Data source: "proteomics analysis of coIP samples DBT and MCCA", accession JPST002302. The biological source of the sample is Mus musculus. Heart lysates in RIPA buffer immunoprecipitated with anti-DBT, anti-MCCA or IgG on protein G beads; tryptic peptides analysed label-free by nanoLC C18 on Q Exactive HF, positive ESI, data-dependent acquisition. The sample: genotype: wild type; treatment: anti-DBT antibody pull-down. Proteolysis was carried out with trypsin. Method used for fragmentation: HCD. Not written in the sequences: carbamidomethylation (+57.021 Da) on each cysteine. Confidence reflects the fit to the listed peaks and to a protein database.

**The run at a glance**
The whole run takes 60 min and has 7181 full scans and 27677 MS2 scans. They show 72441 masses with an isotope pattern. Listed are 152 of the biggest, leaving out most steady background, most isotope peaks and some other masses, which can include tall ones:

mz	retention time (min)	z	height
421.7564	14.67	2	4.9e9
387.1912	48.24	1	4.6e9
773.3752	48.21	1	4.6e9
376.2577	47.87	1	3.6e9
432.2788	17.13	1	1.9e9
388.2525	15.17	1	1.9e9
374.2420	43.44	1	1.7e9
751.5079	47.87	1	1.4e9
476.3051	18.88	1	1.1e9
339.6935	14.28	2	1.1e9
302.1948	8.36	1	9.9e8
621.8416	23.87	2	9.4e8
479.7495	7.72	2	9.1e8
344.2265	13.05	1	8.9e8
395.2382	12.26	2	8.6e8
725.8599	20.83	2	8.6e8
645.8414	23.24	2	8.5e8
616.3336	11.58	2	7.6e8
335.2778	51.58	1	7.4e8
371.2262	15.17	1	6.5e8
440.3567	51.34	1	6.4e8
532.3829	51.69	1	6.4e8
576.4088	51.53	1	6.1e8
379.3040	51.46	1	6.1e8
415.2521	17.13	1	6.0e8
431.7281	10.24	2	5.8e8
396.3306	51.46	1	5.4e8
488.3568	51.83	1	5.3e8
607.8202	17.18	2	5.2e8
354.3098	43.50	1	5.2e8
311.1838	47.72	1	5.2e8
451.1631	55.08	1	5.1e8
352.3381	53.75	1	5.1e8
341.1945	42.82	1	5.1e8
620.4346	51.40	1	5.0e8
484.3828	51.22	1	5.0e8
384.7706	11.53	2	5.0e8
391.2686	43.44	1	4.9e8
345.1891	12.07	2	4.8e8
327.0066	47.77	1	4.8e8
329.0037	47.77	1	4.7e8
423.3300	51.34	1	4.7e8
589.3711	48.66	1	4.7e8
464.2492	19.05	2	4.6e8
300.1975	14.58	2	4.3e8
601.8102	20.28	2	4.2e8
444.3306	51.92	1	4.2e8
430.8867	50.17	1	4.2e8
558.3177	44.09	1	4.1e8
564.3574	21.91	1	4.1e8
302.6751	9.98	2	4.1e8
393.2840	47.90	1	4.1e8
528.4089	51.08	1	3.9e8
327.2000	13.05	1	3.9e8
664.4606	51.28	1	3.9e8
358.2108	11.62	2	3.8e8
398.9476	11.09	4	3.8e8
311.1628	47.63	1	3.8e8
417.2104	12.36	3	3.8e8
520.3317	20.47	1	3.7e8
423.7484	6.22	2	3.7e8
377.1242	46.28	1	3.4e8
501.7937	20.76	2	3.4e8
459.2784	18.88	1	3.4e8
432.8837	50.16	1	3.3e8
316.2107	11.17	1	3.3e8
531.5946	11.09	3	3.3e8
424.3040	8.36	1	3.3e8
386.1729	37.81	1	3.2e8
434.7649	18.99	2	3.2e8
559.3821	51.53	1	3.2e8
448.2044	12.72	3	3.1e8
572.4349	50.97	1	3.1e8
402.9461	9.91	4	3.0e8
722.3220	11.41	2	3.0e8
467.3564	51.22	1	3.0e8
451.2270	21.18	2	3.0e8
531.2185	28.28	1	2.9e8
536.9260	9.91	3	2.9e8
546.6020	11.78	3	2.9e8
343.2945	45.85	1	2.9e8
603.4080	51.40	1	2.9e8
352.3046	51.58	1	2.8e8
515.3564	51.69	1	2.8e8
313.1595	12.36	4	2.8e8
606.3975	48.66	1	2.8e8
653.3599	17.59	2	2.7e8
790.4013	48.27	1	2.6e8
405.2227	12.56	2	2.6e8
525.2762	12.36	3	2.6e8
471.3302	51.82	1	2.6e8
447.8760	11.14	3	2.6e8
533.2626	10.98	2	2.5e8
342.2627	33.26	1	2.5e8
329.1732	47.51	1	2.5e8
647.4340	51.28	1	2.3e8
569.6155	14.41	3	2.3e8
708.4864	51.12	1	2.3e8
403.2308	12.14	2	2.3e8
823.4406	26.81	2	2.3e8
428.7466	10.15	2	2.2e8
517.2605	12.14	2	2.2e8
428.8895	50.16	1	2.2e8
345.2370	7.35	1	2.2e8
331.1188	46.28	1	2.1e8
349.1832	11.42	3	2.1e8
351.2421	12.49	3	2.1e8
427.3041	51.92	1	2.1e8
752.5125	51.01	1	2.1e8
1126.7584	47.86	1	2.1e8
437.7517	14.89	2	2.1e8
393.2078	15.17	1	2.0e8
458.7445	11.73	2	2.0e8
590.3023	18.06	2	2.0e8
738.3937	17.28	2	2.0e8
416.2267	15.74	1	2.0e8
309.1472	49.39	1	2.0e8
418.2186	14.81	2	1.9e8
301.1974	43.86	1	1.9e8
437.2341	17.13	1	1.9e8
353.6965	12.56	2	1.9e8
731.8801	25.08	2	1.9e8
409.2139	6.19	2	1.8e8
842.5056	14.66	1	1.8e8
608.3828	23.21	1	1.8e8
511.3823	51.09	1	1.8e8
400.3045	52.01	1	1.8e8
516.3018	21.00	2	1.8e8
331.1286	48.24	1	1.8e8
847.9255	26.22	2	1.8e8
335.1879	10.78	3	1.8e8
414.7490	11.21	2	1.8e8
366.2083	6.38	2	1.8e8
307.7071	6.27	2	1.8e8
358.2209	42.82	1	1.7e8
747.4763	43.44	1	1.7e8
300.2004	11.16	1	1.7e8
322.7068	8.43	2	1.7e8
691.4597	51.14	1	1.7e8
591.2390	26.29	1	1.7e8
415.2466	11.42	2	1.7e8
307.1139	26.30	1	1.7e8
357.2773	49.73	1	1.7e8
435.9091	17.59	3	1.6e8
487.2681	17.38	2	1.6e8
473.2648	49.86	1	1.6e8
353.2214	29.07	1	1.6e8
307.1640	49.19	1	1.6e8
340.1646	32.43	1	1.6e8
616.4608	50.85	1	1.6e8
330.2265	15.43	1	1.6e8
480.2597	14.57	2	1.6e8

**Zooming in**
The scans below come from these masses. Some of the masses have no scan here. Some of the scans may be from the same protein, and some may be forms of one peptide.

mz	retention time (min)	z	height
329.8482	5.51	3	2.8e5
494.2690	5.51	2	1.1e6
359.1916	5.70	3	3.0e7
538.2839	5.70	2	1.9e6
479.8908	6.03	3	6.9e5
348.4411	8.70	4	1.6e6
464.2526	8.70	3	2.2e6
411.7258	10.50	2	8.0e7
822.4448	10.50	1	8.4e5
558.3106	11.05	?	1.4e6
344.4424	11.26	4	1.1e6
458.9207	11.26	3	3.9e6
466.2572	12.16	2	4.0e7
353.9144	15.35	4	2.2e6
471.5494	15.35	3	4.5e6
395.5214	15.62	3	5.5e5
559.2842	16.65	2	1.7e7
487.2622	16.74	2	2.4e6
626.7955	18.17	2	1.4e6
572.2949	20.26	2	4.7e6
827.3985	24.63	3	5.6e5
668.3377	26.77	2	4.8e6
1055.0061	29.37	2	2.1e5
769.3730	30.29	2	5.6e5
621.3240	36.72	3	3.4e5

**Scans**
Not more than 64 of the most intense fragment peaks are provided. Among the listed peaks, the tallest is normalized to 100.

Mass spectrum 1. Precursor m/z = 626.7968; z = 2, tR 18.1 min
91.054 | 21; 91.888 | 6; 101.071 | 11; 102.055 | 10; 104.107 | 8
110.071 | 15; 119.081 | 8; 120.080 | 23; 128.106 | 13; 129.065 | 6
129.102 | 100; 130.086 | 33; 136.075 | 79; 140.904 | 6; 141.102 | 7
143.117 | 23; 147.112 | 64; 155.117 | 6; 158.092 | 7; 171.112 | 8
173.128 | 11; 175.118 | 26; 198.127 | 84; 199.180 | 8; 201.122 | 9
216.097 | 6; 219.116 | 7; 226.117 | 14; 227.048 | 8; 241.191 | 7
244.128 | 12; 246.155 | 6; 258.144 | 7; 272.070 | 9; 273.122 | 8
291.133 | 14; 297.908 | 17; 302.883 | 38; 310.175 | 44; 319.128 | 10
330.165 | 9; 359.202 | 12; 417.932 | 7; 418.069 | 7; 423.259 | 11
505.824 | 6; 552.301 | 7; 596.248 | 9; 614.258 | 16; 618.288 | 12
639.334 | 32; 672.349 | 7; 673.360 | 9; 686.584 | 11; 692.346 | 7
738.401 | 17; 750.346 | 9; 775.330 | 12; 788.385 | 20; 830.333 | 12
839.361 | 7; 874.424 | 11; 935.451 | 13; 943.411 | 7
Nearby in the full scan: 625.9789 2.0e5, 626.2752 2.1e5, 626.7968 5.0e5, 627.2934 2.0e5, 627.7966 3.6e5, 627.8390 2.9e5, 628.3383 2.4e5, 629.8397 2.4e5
Marked peaks: y1 (147.112); y2 (310.175); y3 (423.259); y4 (552.301); y5 (639.334); y6 (738.401); b2 (272.070); b5 (614.258); b7 (830.333); b8 (943.411); y1-H2O (129.102); y1-NH3 (130.086); b5-H2O (596.248); precursor-NH3++ (618.288); int. SEL (330.165); imm E (102.055); imm Y (136.075)
Likeliest peptide: CQ[Ammonia-loss]DKVSELYK
Confidence: 75%
Protein: Glycogen phosphorylase, muscle form (Pygm, Q9WUB3), if the peptide is right

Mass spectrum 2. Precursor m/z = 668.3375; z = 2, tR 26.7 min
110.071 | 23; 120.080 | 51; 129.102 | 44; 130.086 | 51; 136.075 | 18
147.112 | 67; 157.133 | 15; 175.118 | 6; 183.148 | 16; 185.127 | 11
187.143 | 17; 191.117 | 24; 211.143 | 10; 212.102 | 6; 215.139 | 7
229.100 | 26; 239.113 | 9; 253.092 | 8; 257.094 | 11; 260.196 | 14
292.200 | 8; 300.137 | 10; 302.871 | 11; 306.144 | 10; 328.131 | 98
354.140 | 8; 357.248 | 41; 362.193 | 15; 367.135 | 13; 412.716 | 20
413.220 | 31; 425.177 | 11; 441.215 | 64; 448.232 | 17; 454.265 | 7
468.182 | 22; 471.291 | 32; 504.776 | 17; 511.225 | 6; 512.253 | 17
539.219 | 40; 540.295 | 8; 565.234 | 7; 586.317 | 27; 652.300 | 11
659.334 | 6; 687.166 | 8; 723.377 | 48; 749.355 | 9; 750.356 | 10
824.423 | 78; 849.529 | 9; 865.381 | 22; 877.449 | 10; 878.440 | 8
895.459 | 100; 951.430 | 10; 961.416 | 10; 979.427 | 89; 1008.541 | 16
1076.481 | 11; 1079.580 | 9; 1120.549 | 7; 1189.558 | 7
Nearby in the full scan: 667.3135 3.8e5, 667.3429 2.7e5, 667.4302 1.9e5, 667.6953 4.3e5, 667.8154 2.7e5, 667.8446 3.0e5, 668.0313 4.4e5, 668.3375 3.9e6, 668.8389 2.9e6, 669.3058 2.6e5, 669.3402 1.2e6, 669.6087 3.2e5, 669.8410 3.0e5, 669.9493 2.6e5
Marked peaks: y1 (147.112); y2 (260.196); y4 (586.317); y5 (723.377); y5++ (362.193); y6 (824.423); y6++ (412.716); b4 (512.253); b6 (750.356); b8 (1076.481); b9 (1189.558); y1-H2O (129.102); y1-NH3 (130.086); precursor-H2O++ (659.334); int. THYY (565.234); imm H (110.071); imm Y (136.075)
Likeliest peptide: [Acetyl]-M[Oxidation]PKPTHYYIK
Confidence: 70%
Other candidates: M[Oxidation]PK[Acetyl]PTHYYIK (confidence 30%)
Protein: Transformation/transcription domain-associated protein (Trrap, Q80YV3)

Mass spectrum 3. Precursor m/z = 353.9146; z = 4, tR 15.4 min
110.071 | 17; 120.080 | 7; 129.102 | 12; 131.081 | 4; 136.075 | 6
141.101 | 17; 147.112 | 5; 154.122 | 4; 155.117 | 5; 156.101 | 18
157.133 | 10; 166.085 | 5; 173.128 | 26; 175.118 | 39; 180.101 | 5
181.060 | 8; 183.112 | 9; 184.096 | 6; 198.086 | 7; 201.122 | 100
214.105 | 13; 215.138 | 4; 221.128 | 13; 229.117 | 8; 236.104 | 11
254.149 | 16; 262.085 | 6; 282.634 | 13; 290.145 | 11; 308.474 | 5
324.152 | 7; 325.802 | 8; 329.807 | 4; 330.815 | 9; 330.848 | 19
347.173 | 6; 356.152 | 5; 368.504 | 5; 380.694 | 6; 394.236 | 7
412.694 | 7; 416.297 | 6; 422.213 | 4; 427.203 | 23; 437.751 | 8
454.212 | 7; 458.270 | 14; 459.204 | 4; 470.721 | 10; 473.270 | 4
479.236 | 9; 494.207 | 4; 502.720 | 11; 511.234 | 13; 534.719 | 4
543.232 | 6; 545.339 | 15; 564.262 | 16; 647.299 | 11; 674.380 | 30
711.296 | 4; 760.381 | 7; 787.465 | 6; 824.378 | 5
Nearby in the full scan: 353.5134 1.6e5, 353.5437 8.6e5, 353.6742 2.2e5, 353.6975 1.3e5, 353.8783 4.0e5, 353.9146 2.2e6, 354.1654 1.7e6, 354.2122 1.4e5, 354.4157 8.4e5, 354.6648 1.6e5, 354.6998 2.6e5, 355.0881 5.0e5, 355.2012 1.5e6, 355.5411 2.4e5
Marked peaks: y1 (175.118); y2 (290.145); y3 (427.203); y3++ (214.105); y4 (564.262); y4++ (282.634); y5 (711.296); y5++ (356.152); y6 (824.378); y6++ (412.694); y8++ (543.232); b2 (229.117); y5-CH4SO (647.299); y5-CH4SO++ (324.152); y6-CH4SO (760.381); y6-CH4SO++ (380.694); y8-CH4SO++ (511.234); y8-NH3++ (534.719); a2 (201.122); imm H (110.071)
Likeliest peptide: DIVNM[Oxidation]LM[Oxidation]HHDR
Confidence: 99%
Protein: Glycogen phosphorylase, muscle form (Pygm, Q9WUB3)

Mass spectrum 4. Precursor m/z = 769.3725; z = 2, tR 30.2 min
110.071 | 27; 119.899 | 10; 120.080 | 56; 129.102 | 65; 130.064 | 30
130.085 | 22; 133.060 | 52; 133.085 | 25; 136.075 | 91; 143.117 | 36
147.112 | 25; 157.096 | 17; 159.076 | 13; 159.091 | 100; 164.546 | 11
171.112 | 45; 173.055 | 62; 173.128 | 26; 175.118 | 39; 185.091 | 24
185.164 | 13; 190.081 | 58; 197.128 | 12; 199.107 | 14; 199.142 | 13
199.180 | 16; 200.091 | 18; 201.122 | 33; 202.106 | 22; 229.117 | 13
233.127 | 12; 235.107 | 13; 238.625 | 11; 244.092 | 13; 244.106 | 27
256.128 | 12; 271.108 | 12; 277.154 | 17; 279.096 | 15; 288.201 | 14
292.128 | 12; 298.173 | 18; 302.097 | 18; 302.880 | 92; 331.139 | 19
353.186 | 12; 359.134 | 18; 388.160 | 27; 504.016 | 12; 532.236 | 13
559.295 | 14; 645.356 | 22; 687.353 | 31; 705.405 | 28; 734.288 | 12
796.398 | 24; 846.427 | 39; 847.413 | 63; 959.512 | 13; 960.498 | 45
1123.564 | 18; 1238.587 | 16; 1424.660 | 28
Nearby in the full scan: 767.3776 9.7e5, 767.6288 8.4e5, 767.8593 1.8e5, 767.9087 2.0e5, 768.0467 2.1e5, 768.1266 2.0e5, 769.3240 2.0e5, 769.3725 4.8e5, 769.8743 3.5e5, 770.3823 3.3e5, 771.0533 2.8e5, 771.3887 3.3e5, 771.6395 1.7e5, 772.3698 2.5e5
Marked peaks: y1 (175.118); y2 (288.201); y5 (645.356); y7 (847.413); y8 (960.498); y9 (1123.564); y10 (1238.587); y12 (1424.660); b2 (171.112); a2 (143.117); int. GED (302.097); imm Y (136.075)
Likeliest peptide: IGEDYISDLDQ[Deamidated]LR
Confidence: 95%
Protein: Glycogen phosphorylase, muscle form (Pygm, Q9WUB3)

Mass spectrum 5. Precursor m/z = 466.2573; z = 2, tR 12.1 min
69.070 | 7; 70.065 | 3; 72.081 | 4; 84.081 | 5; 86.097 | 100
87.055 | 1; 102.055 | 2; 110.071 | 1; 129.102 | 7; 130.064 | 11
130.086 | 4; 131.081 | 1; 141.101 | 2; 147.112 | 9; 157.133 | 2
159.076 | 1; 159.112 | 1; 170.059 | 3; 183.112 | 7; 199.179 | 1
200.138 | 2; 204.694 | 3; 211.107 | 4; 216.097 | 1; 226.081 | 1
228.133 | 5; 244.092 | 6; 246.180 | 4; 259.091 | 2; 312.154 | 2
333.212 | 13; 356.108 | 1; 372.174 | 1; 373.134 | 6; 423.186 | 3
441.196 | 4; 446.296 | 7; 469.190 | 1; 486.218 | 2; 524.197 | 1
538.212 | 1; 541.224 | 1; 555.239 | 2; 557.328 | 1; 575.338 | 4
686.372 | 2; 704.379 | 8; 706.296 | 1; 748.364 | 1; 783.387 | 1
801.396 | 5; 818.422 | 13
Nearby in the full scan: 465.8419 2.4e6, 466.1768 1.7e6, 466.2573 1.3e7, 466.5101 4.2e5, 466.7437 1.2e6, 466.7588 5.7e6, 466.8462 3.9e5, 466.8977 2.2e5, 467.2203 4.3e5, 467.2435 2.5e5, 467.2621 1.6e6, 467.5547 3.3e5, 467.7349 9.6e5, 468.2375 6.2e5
Marked peaks: y1 (147.112); y2 (246.180); y3 (333.212); y4 (446.296); y5 (575.338); y6 (704.379); y7 (818.422); b2 (228.133); b4 (486.218); y1-H2O (129.102); y1-NH3 (130.086); y5-H2O (557.328); y6-H2O (686.372); y7-NH3 (801.396); b2-NH3 (211.107); b4-NH3 (469.190); a2 (200.138); int. NE-CO (216.097); int. NE-H2O (226.081); int. NE (244.092); int. EE (259.091); int. EEI (372.174); int. NEE (373.134); imm V (72.081); imm K-NH3 (84.081); imm L/I (86.097); imm N (87.055); imm E (102.055)
Likeliest peptide: INEEISVK
Confidence: 99%
Protein: Heterogeneous nuclear ribonucleoprotein U-like protein 1 (Hnrnpul1, Q8VDM6)

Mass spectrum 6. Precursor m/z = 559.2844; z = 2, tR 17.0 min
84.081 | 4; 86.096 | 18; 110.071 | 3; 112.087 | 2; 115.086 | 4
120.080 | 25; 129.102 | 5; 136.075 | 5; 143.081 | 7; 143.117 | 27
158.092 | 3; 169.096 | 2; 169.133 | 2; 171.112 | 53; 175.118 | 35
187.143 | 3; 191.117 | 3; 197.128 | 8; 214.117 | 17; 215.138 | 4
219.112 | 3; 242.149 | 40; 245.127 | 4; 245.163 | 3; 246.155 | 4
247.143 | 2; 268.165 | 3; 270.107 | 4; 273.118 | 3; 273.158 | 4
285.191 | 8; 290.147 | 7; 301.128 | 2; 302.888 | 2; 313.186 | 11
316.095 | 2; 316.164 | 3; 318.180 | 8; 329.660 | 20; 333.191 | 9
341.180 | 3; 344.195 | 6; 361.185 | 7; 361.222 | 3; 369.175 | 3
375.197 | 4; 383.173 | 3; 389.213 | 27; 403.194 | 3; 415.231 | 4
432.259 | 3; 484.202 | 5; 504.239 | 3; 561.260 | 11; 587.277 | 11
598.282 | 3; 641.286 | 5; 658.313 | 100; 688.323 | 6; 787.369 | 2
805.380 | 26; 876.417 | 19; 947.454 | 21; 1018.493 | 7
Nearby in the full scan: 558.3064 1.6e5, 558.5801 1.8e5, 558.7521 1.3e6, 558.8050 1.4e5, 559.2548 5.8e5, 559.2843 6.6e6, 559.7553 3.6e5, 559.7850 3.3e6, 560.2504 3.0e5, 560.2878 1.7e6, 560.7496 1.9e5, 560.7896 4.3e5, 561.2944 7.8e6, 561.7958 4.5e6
Marked peaks: y1 (175.118); y2 (290.147); y3 (389.213); y4 (504.239); y5 (561.260); y6 (658.313); y6++ (329.660); y7 (805.380); y7++ (403.194); y8 (876.417); y9 (947.454); y10 (1018.493); b2 (171.112); b3 (242.149); b4 (313.186); y1-NH3 (158.092); y2-NH3 (273.118); y6-NH3 (641.286); y7-H2O (787.369); a2 (143.117); a4 (285.191); int. AA-CO (115.086); int. AA (143.081); int. AF-CO (191.117); int. AAA (214.117); int. AF (219.112); int. FP (245.127); int. PGD (270.107); int. AFP (316.164); int. AAAF (361.185); int. PGDV (369.175); int. PGDVD (484.202); imm R-NH3 (112.087); imm F (120.080)
Likeliest peptide: VAAAFPGDVDR
Confidence: 99%
Protein: Glycogen phosphorylase, muscle form (Pygm, Q9WUB3)

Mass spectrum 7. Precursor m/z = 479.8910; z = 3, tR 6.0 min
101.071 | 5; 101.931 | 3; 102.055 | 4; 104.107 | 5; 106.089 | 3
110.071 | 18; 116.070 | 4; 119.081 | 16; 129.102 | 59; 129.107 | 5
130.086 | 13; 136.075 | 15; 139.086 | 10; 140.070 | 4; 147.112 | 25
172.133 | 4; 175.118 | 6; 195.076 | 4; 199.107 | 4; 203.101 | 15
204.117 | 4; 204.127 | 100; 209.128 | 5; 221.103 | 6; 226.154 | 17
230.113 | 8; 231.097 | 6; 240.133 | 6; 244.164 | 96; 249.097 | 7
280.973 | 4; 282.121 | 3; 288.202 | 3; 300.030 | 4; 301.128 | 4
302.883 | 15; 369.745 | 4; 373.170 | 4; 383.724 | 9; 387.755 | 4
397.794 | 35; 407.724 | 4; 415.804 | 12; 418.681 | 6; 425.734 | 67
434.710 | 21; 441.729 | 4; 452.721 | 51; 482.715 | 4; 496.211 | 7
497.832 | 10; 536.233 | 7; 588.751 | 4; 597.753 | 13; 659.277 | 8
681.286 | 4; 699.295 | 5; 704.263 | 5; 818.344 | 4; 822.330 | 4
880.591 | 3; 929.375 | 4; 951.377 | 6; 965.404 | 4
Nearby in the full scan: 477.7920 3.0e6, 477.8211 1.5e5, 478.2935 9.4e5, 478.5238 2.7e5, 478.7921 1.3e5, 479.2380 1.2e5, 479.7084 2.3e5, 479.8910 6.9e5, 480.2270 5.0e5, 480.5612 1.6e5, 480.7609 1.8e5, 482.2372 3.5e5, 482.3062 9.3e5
Marked peaks: y1 (147.112); y2 (244.164); b2 (231.097); b4 (496.211); b5 (659.277); b6 (822.330); b7 (951.377); b9++ (597.753); y1-H2O (129.102); y1-NH3 (130.086); y2-H2O (226.154); b9-H2O++ (588.751); a2 (203.101); int. EKD (373.170); int. YEKD (536.233); imm Q (101.071); imm E (102.055); imm H (110.071); imm Y (136.075)
Likeliest peptide: TQ[Deamidated]QHYYEKDPK
Confidence: 70%
Other candidates: TQQ[Deamidated]HYYEKDPK (confidence 30%)
Protein: Glycogen phosphorylase, muscle form (Pygm, Q9WUB3)

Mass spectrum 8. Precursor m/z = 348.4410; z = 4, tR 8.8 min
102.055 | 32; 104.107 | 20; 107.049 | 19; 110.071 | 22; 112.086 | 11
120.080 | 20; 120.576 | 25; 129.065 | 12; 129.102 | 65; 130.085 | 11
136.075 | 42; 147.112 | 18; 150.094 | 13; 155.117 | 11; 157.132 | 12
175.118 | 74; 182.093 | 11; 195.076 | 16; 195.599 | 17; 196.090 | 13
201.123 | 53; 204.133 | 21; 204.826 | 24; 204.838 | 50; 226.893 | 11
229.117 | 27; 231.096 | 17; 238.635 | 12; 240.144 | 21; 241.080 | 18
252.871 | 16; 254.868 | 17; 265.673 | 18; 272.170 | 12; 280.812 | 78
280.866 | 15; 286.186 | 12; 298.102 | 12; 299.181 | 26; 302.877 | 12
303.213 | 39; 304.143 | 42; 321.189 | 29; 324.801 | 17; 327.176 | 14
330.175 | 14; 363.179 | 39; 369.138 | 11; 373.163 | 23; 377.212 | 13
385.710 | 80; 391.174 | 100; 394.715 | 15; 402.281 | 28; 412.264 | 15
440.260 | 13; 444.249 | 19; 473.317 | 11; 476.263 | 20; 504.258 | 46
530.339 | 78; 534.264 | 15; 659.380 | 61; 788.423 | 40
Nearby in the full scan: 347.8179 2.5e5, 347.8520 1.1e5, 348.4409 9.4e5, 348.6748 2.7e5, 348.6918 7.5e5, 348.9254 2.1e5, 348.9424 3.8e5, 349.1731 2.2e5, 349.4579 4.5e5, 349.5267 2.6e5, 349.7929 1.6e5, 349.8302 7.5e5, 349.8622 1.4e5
Marked peaks: y1 (175.118); y2 (303.213); y3 (402.281); y4 (473.317); y5 (530.339); y5++ (265.673); y6 (659.380); y7 (788.423); y7++ (394.715); y8++ (444.249); b2 (304.143); b3 (391.174); b3++ (196.090); b4 (504.258); y2-NH3 (286.186); y6-H2O++ (321.189); y7-H2O++ (385.710); b2-CH4SO (240.144); b3-CH4SO (327.176); b3-H2O (373.163); b4-CH4SO (440.260); a3 (363.179); a4 (476.263); int. GA (129.065); int. SL (201.123); int. VE (229.117); imm E (102.055); imm R-NH3 (112.086)
Likeliest peptide: RM[Oxidation]SLVEEGAVKR
Confidence: 99%
Protein: Glycogen phosphorylase, muscle form (Pygm, Q9WUB3)

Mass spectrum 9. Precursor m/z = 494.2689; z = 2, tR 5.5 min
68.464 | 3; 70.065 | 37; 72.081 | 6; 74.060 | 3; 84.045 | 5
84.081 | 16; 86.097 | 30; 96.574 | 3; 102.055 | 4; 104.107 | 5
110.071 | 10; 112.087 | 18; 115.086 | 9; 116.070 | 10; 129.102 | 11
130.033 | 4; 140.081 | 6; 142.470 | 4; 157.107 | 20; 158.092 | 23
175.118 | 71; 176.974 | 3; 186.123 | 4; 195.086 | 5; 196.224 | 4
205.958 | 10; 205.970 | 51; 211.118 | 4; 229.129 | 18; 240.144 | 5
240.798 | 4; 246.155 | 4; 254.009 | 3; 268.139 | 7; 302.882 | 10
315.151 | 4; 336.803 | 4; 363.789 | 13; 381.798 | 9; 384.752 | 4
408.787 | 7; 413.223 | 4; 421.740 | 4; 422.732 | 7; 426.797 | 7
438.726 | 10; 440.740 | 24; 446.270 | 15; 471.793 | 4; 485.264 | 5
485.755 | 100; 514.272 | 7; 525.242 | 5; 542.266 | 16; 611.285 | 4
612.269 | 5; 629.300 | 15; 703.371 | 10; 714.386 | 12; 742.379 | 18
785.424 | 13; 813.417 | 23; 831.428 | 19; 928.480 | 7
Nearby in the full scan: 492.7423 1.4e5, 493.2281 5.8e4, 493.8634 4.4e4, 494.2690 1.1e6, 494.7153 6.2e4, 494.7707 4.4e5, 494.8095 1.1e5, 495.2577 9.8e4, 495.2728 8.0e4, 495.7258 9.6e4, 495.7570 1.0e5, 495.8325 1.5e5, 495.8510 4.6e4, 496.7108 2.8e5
Marked peaks: y1 (175.118); y2 (246.155); y4 (446.270); y6 (703.371); y7 (831.428); b3 (413.223); b4 (542.266); b5 (629.300); b5++ (315.151); b6 (742.379); b7 (813.417); y1-H2O (157.107); y1-NH3 (158.092); y2-NH3 (229.129); b2-NH3 (268.139); b4-NH3 (525.242); b5-H2O (611.285); b5-NH3 (612.269); a4 (514.272); a6 (714.386); a7 (785.424); precursor-H2O++ (485.264); precursor-NH3++ (485.755); imm E-H2O (84.045); imm L/I (86.097); imm E (102.055); imm R-NH3 (112.087)
Likeliest peptide: RQQESLAR
Confidence: 99%
Protein: 2-oxoisovalerate dehydrogenase subunit alpha, mitochondrial (Bckdha, P50136)

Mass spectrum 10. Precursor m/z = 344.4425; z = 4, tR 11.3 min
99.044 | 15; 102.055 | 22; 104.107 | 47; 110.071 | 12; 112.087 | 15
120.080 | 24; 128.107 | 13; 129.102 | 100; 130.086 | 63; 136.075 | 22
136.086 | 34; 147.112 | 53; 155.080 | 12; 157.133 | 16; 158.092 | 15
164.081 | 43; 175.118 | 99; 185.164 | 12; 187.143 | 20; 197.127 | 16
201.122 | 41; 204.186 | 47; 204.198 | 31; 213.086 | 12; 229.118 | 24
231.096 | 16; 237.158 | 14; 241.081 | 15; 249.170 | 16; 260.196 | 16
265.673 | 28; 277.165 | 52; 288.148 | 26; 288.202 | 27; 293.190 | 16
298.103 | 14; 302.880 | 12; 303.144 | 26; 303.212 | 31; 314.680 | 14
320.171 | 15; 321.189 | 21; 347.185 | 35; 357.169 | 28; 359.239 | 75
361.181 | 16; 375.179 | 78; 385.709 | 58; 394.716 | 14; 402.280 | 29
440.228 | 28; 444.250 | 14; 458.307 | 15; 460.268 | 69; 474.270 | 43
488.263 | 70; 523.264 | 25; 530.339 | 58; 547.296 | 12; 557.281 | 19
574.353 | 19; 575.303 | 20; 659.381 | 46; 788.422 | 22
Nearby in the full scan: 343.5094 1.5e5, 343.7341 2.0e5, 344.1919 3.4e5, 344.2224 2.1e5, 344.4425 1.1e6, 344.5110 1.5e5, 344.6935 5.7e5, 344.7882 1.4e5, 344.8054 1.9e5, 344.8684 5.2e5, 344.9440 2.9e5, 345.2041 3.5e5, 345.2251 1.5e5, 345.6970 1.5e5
Against scan 8, the neutral mass is about 15.99 Da lighter. Shared peaks include scan 8's y2, y3, y5, y5++, y6, y7, y7++ and y8++. Shifted by that mass: that scan's b2 to 288.148, b3 to 375.179, b4 to 488.263.
Marked peaks: y1 (175.118); y2 (303.212); y3 (402.280); y5 (530.339); y5++ (265.673); y6 (659.381); y7 (788.422); y7++ (394.716); y8++ (444.250); b2 (288.148); b3 (375.179); b4 (488.263); y1-NH3 (158.092); y6-H2O++ (321.189); y7-H2O++ (385.709); b3-H2O (357.169); a3 (347.185); a4 (460.268); imm E (102.055); imm R-NH3 (112.087)
Likeliest peptide: RMSLVEEGAVKR
Confidence: 99%
Protein: Glycogen phosphorylase, muscle form (Pygm, Q9WUB3)

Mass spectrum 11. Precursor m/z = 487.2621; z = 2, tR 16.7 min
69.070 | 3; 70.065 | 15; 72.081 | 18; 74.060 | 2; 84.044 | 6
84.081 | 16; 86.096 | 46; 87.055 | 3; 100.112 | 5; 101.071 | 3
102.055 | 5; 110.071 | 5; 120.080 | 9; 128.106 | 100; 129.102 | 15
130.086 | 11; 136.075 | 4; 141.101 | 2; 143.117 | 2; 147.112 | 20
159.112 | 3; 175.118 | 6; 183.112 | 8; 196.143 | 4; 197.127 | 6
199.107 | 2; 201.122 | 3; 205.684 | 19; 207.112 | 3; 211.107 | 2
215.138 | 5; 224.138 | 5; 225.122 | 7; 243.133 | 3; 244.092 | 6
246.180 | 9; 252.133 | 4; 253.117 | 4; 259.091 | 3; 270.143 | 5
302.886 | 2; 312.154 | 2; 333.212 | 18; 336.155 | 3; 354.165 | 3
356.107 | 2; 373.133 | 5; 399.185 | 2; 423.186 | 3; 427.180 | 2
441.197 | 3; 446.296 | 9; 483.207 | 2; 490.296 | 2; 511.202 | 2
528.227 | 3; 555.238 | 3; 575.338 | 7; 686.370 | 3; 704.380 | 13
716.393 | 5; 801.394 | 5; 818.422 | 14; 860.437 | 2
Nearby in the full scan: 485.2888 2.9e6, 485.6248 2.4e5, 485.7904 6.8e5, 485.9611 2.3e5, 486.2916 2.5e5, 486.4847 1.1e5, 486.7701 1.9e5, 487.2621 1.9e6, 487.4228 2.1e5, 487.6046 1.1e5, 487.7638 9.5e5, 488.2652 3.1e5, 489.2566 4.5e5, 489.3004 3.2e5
Compared with scan 5, this peptide measures about 42.01 Da heavier. The peaks in common include scan 5's y1, y2, y3, y4, y5, y6 and y7. Shifted by that mass: scan 5's b2 to 270.143, b4 to 528.227.
Marked peaks: y1 (147.112); y2 (246.180); y3 (333.212); y4 (446.296); y5 (575.338); y6 (704.380); y7 (818.422); b2 (270.143); b3 (399.185); b4 (528.227); y1-H2O (129.102); y1-NH3 (130.086); y4-NH3++ (215.138); y6-H2O (686.370); y7-NH3 (801.394); b2-H2O (252.133); b2-NH3 (253.117); b4-NH3 (511.202); a1 (128.106); int. IS-H2O (183.112); int. IS (201.122); int. EI-H2O (225.122); int. EI (243.133); int. NE (244.092); int. EE (259.091); int. NEE (373.133); imm V (72.081); imm E-H2O (84.044); imm K-NH3 (84.081); imm L/I (86.096); imm N (87.055); imm E (102.055)
Likeliest peptide: [Acetyl]-INEEISVK
Confidence: 80%
Protein: Heterogeneous nuclear ribonucleoprotein U-like protein 1 (Hnrnpul1, Q8VDM6), if the peptide is right

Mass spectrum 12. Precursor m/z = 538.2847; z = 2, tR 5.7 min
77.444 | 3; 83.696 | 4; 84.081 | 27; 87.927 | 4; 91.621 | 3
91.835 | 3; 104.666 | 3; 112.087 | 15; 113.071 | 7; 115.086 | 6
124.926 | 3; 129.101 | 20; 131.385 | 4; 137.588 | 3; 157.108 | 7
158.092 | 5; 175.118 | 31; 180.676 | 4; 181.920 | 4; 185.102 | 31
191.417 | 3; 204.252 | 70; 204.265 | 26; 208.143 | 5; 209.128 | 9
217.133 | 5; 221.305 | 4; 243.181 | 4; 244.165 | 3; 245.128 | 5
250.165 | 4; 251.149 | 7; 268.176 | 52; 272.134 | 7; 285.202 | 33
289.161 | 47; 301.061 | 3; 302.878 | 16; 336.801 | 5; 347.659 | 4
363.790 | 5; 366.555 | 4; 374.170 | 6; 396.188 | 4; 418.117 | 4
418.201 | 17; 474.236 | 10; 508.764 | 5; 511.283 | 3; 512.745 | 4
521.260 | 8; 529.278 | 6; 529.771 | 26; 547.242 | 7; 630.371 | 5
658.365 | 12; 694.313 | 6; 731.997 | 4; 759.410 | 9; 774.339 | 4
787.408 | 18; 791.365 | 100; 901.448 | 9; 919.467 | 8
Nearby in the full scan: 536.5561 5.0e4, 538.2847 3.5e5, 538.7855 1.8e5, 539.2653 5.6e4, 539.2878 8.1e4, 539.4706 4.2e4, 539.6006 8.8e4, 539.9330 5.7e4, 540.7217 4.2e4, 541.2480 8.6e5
Marked peaks: y1 (175.118); y2 (289.161); y3 (418.201); y4 (547.242); y5 (694.313); y5++ (347.659); y6 (791.365); y6++ (396.188); y7++ (474.236); b2 (285.202); b5 (658.365); b6 (787.408); b7 (901.448); y1-H2O (157.108); y1-NH3 (158.092); y2-NH3 (272.134); y6-NH3 (774.339); b2-NH3 (268.176); a5 (630.371); a6 (759.410); precursor-H2O++ (529.278); precursor-NH3++ (529.771); int. PF-CO (217.133); int. PF (245.128); int. PFE (374.170); imm K-NH3 (84.081); imm R-NH3 (112.087)
Likeliest peptide: KRPFEENR
Confidence: 99%
Protein: Heterogeneous nuclear ribonucleoprotein U-like protein 1 (Hnrnpul1, Q8VDM6)

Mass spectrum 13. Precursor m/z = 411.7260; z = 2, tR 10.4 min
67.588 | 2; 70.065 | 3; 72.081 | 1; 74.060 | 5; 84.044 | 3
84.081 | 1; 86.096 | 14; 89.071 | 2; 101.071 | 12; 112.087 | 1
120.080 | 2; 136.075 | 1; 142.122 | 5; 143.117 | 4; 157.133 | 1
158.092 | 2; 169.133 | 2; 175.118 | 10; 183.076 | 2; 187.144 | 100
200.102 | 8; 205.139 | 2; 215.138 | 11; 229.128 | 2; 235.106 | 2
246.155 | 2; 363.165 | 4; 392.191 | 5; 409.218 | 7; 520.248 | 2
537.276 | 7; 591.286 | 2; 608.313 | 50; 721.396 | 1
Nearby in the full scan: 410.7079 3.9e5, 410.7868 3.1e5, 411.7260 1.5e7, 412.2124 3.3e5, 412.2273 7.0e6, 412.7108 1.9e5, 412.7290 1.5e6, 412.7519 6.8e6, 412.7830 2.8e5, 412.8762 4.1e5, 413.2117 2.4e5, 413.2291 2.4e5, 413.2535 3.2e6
Marked peaks: y1 (175.118); y2 (246.155); y3 (409.218); y4 (537.276); y5 (608.313); y6 (721.396); b2 (215.138); y1-NH3 (158.092); y2-NH3 (229.128); y3-NH3 (392.191); y4-NH3 (520.248); y5-NH3 (591.286); a1 (74.060); a2 (187.144); int. AQ (200.102); int. YA (235.106); int. AQY (363.165); imm Q-NH3 (84.044); imm L/I (86.096); imm Q (101.071); imm R-NH3 (112.087); imm Y (136.075)
Likeliest peptide: TIAQYAR
Confidence: 99%
Protein: Glycogen phosphorylase, muscle form (Pygm, Q9WUB3)

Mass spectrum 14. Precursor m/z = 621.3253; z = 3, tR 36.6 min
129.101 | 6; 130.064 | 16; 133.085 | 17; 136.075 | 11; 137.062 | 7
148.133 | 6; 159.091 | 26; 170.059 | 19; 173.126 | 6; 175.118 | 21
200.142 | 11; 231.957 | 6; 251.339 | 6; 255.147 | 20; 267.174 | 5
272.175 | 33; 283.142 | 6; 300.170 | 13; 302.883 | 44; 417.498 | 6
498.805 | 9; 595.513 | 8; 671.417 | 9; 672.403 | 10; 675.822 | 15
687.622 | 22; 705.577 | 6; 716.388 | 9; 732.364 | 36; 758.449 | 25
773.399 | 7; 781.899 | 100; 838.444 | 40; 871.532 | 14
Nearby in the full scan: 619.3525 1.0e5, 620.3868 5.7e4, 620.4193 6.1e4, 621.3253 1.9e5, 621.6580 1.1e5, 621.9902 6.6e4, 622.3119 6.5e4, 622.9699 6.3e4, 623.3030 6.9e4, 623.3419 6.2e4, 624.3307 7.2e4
Marked peaks: y1 (175.118); y12++ (675.822); y13++ (732.364); y14++ (781.899); y15++ (838.444); b2 (300.170); a2 (272.175); imm W (159.091)
Likeliest peptide: WLVLCNPGLAEVIAER and a sodium ion in place of a proton (+21.982 Da), position not fixed by the fragments
Confidence: 40%
Protein: Glycogen phosphorylase, muscle form (Pygm, Q9WUB3), if the peptide is right

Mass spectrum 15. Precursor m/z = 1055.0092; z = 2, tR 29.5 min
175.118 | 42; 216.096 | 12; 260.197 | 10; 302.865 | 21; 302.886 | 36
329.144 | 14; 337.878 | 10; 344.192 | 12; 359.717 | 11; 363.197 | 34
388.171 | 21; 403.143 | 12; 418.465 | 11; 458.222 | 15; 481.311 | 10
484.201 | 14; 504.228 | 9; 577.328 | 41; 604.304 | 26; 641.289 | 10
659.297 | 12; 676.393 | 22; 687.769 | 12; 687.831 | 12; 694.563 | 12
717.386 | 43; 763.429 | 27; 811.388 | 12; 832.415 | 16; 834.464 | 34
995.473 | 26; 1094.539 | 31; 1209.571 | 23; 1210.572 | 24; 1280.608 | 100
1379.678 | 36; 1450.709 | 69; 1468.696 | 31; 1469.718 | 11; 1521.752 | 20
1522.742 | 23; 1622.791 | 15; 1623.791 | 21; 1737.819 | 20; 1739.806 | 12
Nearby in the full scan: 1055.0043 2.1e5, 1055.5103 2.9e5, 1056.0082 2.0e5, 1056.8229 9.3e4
Marked peaks: y1 (175.118); y5 (604.304); y6 (717.386); y7 (832.415); y8 (995.473); y9 (1094.539); y10 (1209.571); y11 (1280.608); y12 (1379.678); y13 (1450.709); y14 (1521.752); y15 (1622.791); y16 (1737.819); b3 (216.096); b8 (659.297); b8-H2O (641.289); b10-H2O (811.388); int. GGVD (329.144); y10 isotope (1210.572); y15 isotope (1623.791)
Likeliest peptide: GTGGVDTAAVADVYDISNIDR
Confidence: 99%
Protein: Creatine kinase S-type, mitochondrial (Ckmt2, Q6P8J7)

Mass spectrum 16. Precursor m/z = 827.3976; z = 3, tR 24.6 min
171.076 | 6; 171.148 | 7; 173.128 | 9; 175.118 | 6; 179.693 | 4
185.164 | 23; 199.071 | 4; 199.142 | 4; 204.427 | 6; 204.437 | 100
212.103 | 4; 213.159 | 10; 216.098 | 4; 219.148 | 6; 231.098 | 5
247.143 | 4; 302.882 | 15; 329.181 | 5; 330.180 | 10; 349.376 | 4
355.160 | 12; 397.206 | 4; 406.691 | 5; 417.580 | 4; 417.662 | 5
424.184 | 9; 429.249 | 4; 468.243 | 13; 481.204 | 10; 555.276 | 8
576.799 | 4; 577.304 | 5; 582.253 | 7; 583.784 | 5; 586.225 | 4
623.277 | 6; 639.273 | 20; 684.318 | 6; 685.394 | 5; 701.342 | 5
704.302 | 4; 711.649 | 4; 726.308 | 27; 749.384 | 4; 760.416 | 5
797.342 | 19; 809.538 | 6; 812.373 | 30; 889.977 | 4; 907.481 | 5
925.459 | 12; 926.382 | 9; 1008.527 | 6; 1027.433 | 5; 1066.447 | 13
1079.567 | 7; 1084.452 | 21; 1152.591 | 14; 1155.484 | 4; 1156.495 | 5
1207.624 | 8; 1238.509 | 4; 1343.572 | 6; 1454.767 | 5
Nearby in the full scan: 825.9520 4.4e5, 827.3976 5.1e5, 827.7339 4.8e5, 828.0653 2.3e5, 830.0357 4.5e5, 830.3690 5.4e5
Marked peaks: y3 (424.184); y4 (481.204); y5 (582.253); y6 (639.273); y7 (726.308); y8 (797.342); y9 (926.382); y10 (1027.433); y11 (1084.452); y12 (1155.484); y14 (1343.572); b2 (213.159); y11-H2O (1066.447); b12-NH3 (1207.624); a2 (185.164); int. ASG (216.098); int. QIS (329.181); int. PAAD (355.160); int. PAADL (468.243); int. PAADLS (555.276); y12 isotope (1156.495)
Likeliest peptide: VIPAADLSEQISTAGTEASGTGNM[Dioxidation]K
Confidence: 90%
Protein: Glycogen phosphorylase, muscle form (Pygm, Q9WUB3)

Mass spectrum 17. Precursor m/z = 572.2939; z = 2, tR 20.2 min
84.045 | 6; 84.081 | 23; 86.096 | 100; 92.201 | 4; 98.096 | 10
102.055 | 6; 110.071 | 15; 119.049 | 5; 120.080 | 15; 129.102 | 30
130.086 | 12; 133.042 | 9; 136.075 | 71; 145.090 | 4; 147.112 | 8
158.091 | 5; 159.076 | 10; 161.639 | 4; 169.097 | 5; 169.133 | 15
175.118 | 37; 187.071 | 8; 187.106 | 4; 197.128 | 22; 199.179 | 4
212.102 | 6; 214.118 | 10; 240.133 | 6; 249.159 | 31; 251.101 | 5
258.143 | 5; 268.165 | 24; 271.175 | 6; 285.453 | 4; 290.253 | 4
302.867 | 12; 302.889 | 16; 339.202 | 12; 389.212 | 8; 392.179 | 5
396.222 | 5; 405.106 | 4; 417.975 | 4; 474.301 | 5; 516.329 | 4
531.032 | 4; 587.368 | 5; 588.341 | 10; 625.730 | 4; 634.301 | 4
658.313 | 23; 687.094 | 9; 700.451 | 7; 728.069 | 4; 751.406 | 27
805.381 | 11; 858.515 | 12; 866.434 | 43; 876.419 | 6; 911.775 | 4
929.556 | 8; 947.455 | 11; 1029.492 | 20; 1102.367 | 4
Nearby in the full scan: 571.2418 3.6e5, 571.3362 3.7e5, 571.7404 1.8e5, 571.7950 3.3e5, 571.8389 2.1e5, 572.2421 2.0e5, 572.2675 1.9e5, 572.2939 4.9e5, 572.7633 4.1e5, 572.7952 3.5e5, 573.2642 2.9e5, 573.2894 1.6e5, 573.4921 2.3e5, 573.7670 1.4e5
Relative to scan 6, this peptide measures about 26.02 Da heavier. Recurring here: that scan's y1, y3, y6, y7, y8 and y9. Shifted by that mass: that scan's b2 to 197.128, b3 to 268.165, b4 to 339.202.
Marked peaks: y1 (175.118); y3 (389.212); y6 (658.313); y7 (805.381); y8 (876.419); y9 (947.455); b2 (197.128); b3 (268.165); b4 (339.202); y1-NH3 (158.091); a1 (98.096); a2 (169.133); int. AAA (214.118); imm F (120.080)
Likeliest peptide: [Delta:H(2)C(2)]-VAAAFPGDVDR
Confidence: 85%
Protein: Glycogen phosphorylase, muscle form (Pygm, Q9WUB3)

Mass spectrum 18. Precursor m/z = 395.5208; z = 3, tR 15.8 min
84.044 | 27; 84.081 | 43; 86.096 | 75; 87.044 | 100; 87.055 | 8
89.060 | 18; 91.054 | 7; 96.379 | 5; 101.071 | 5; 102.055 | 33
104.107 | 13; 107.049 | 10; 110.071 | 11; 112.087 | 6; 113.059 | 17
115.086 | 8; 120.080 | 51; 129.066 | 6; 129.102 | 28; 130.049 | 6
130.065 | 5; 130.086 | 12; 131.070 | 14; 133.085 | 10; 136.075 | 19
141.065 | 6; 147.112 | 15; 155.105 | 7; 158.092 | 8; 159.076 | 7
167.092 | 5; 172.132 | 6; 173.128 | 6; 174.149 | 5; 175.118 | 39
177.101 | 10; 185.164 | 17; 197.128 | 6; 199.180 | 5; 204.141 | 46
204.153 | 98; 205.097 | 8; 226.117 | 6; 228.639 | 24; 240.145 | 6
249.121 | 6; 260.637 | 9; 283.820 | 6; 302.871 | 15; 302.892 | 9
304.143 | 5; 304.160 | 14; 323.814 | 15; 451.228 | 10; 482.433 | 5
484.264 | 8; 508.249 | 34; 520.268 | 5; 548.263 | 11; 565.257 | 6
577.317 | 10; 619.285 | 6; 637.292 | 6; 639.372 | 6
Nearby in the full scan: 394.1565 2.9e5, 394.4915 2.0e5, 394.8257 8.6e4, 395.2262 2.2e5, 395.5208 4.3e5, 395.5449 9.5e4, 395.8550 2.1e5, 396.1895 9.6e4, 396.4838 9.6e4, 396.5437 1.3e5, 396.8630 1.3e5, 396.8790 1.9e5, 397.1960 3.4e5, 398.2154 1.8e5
Marked peaks: y1 (175.118); y2 (304.160); y3 (451.228); y3++ (226.117); y4 (508.249); y5 (637.292); b2 (304.143); b4 (548.263); y1-NH3 (158.092); y5-H2O (619.285); b2-CH4SO (240.145); b4-CH4SO (484.264); a4 (520.268); imm E-H2O (84.044); imm E (102.055); imm R-NH3 (112.087); imm F (120.080)
Likeliest peptide: M[Oxidation]RPFEGFQ[Deamidated]R
Confidence: 99%
Protein: Heterogeneous nuclear ribonucleoprotein U-like protein 1 (Hnrnpul1, Q8VDM6)

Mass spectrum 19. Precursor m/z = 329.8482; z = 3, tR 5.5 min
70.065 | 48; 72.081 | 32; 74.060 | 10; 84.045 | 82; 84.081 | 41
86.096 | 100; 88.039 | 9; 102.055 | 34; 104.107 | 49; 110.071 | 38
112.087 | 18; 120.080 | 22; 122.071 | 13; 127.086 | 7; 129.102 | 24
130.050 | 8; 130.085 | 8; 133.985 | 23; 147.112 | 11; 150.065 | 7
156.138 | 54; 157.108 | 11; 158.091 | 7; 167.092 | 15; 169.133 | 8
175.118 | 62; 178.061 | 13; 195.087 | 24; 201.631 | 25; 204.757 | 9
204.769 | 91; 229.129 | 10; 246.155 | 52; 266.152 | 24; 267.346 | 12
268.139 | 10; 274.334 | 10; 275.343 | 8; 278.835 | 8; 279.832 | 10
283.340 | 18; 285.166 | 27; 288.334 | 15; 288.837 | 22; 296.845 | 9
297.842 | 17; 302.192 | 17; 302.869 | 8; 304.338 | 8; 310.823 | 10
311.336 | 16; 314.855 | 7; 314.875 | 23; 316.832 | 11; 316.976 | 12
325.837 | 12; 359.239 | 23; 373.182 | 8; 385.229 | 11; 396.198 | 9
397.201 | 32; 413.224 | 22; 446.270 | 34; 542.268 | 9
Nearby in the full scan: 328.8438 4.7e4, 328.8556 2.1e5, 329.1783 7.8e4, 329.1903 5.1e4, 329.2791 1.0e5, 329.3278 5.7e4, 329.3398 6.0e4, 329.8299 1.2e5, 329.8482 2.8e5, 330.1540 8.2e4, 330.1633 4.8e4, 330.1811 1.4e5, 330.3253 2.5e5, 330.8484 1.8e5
Same neutral mass as scan 9, at another charge and at about the same time. Recurring here: scan 9's b3, b4, y1, y2 and y4.
Marked peaks: y1 (175.118); y2 (246.155); y3 (359.239); y4 (446.270); b2 (285.166); b3 (413.224); b4 (542.268); y1-H2O (157.108); y1-NH3 (158.091); y2-NH3 (229.129); b2-NH3 (268.139); b3-NH3 (396.198); a3 (385.229); imm E-H2O (84.045); imm L/I (86.096); imm E (102.055); imm R-NH3 (112.087)
Likeliest peptide: RQQESLAR
Confidence: 99%
Protein: 2-oxoisovalerate dehydrogenase subunit alpha, mitochondrial (Bckdha, P50136)

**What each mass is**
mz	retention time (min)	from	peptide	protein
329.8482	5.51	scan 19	RQQESLAR	Bckdha
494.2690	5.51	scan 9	RQQESLAR	Bckdha
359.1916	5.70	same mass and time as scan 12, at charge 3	KRPFEENR	Hnrnpul1
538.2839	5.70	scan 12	KRPFEENR	Hnrnpul1
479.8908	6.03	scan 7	TQ[Deamidated]QHYYEKDPK (site uncertain)	Pygm
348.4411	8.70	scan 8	RM[Oxidation]SLVEEGAVKR	Pygm
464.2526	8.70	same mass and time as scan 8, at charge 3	RM[Oxidation]SLVEEGAVKR	Pygm
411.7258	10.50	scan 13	TIAQYAR	Pygm
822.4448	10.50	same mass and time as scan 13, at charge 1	TIAQYAR	Pygm
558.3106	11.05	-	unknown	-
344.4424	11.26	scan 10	RMSLVEEGAVKR	Pygm
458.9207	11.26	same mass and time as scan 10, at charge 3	RMSLVEEGAVKR	Pygm
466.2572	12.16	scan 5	INEEISVK	Hnrnpul1
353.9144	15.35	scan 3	DIVNM[Oxidation]LM[Oxidation]HHDR	Pygm
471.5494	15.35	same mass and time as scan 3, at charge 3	DIVNM[Oxidation]LM[Oxidation]HHDR	Pygm
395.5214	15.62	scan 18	M[Oxidation]RPFEGFQ[Deamidated]R	Hnrnpul1
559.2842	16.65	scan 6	VAAAFPGDVDR	Pygm
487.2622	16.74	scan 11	[Acetyl]-INEEISVK (uncertain)	Hnrnpul1, if the peptide is right
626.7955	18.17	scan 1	CQ[Ammonia-loss]DKVSELYK (uncertain)	Pygm, if the peptide is right
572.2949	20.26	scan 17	[Delta:H(2)C(2)]-VAAAFPGDVDR	Pygm
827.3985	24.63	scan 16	VIPAADLSEQISTAGTEASGTGNM[Dioxidation]K	Pygm
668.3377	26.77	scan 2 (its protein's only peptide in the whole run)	[Acetyl]-M[Oxidation]PKPTHYYIK (site uncertain)	Trrap (rests on one peptide)
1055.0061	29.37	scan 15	GTGGVDTAAVADVYDISNIDR	Ckmt2
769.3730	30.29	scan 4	IGEDYISDLDQ[Deamidated]LR	Pygm
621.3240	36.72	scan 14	WLVLCNPGLAEVIAER, carrying a sodium ion in place of a proton (+21.982 Da) at an undetermined site (only a guess)	Pygm, if the peptide is right

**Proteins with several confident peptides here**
- Scans 3, 4, 6, 7, 8, 10, 13, 16 and 17: 7 peptides of Glycogen phosphorylase, muscle form (Pygm, Q9WUB3). These scans cover residues 71-81, 415-425, 428-439, 508-520, 657-681, 761-771 and 817-823 of its 842 residues. Scans 1 and 14 may belong here too.
- Scans 5, 12 and 18: 3 peptides of Heterogeneous nuclear ribonucleoprotein U-like protein 1 (Hnrnpul1, Q8VDM6). These scans cover residues 173-180, 264-271 and 519-527 of its 859 residues. Scan 11 may belong here too.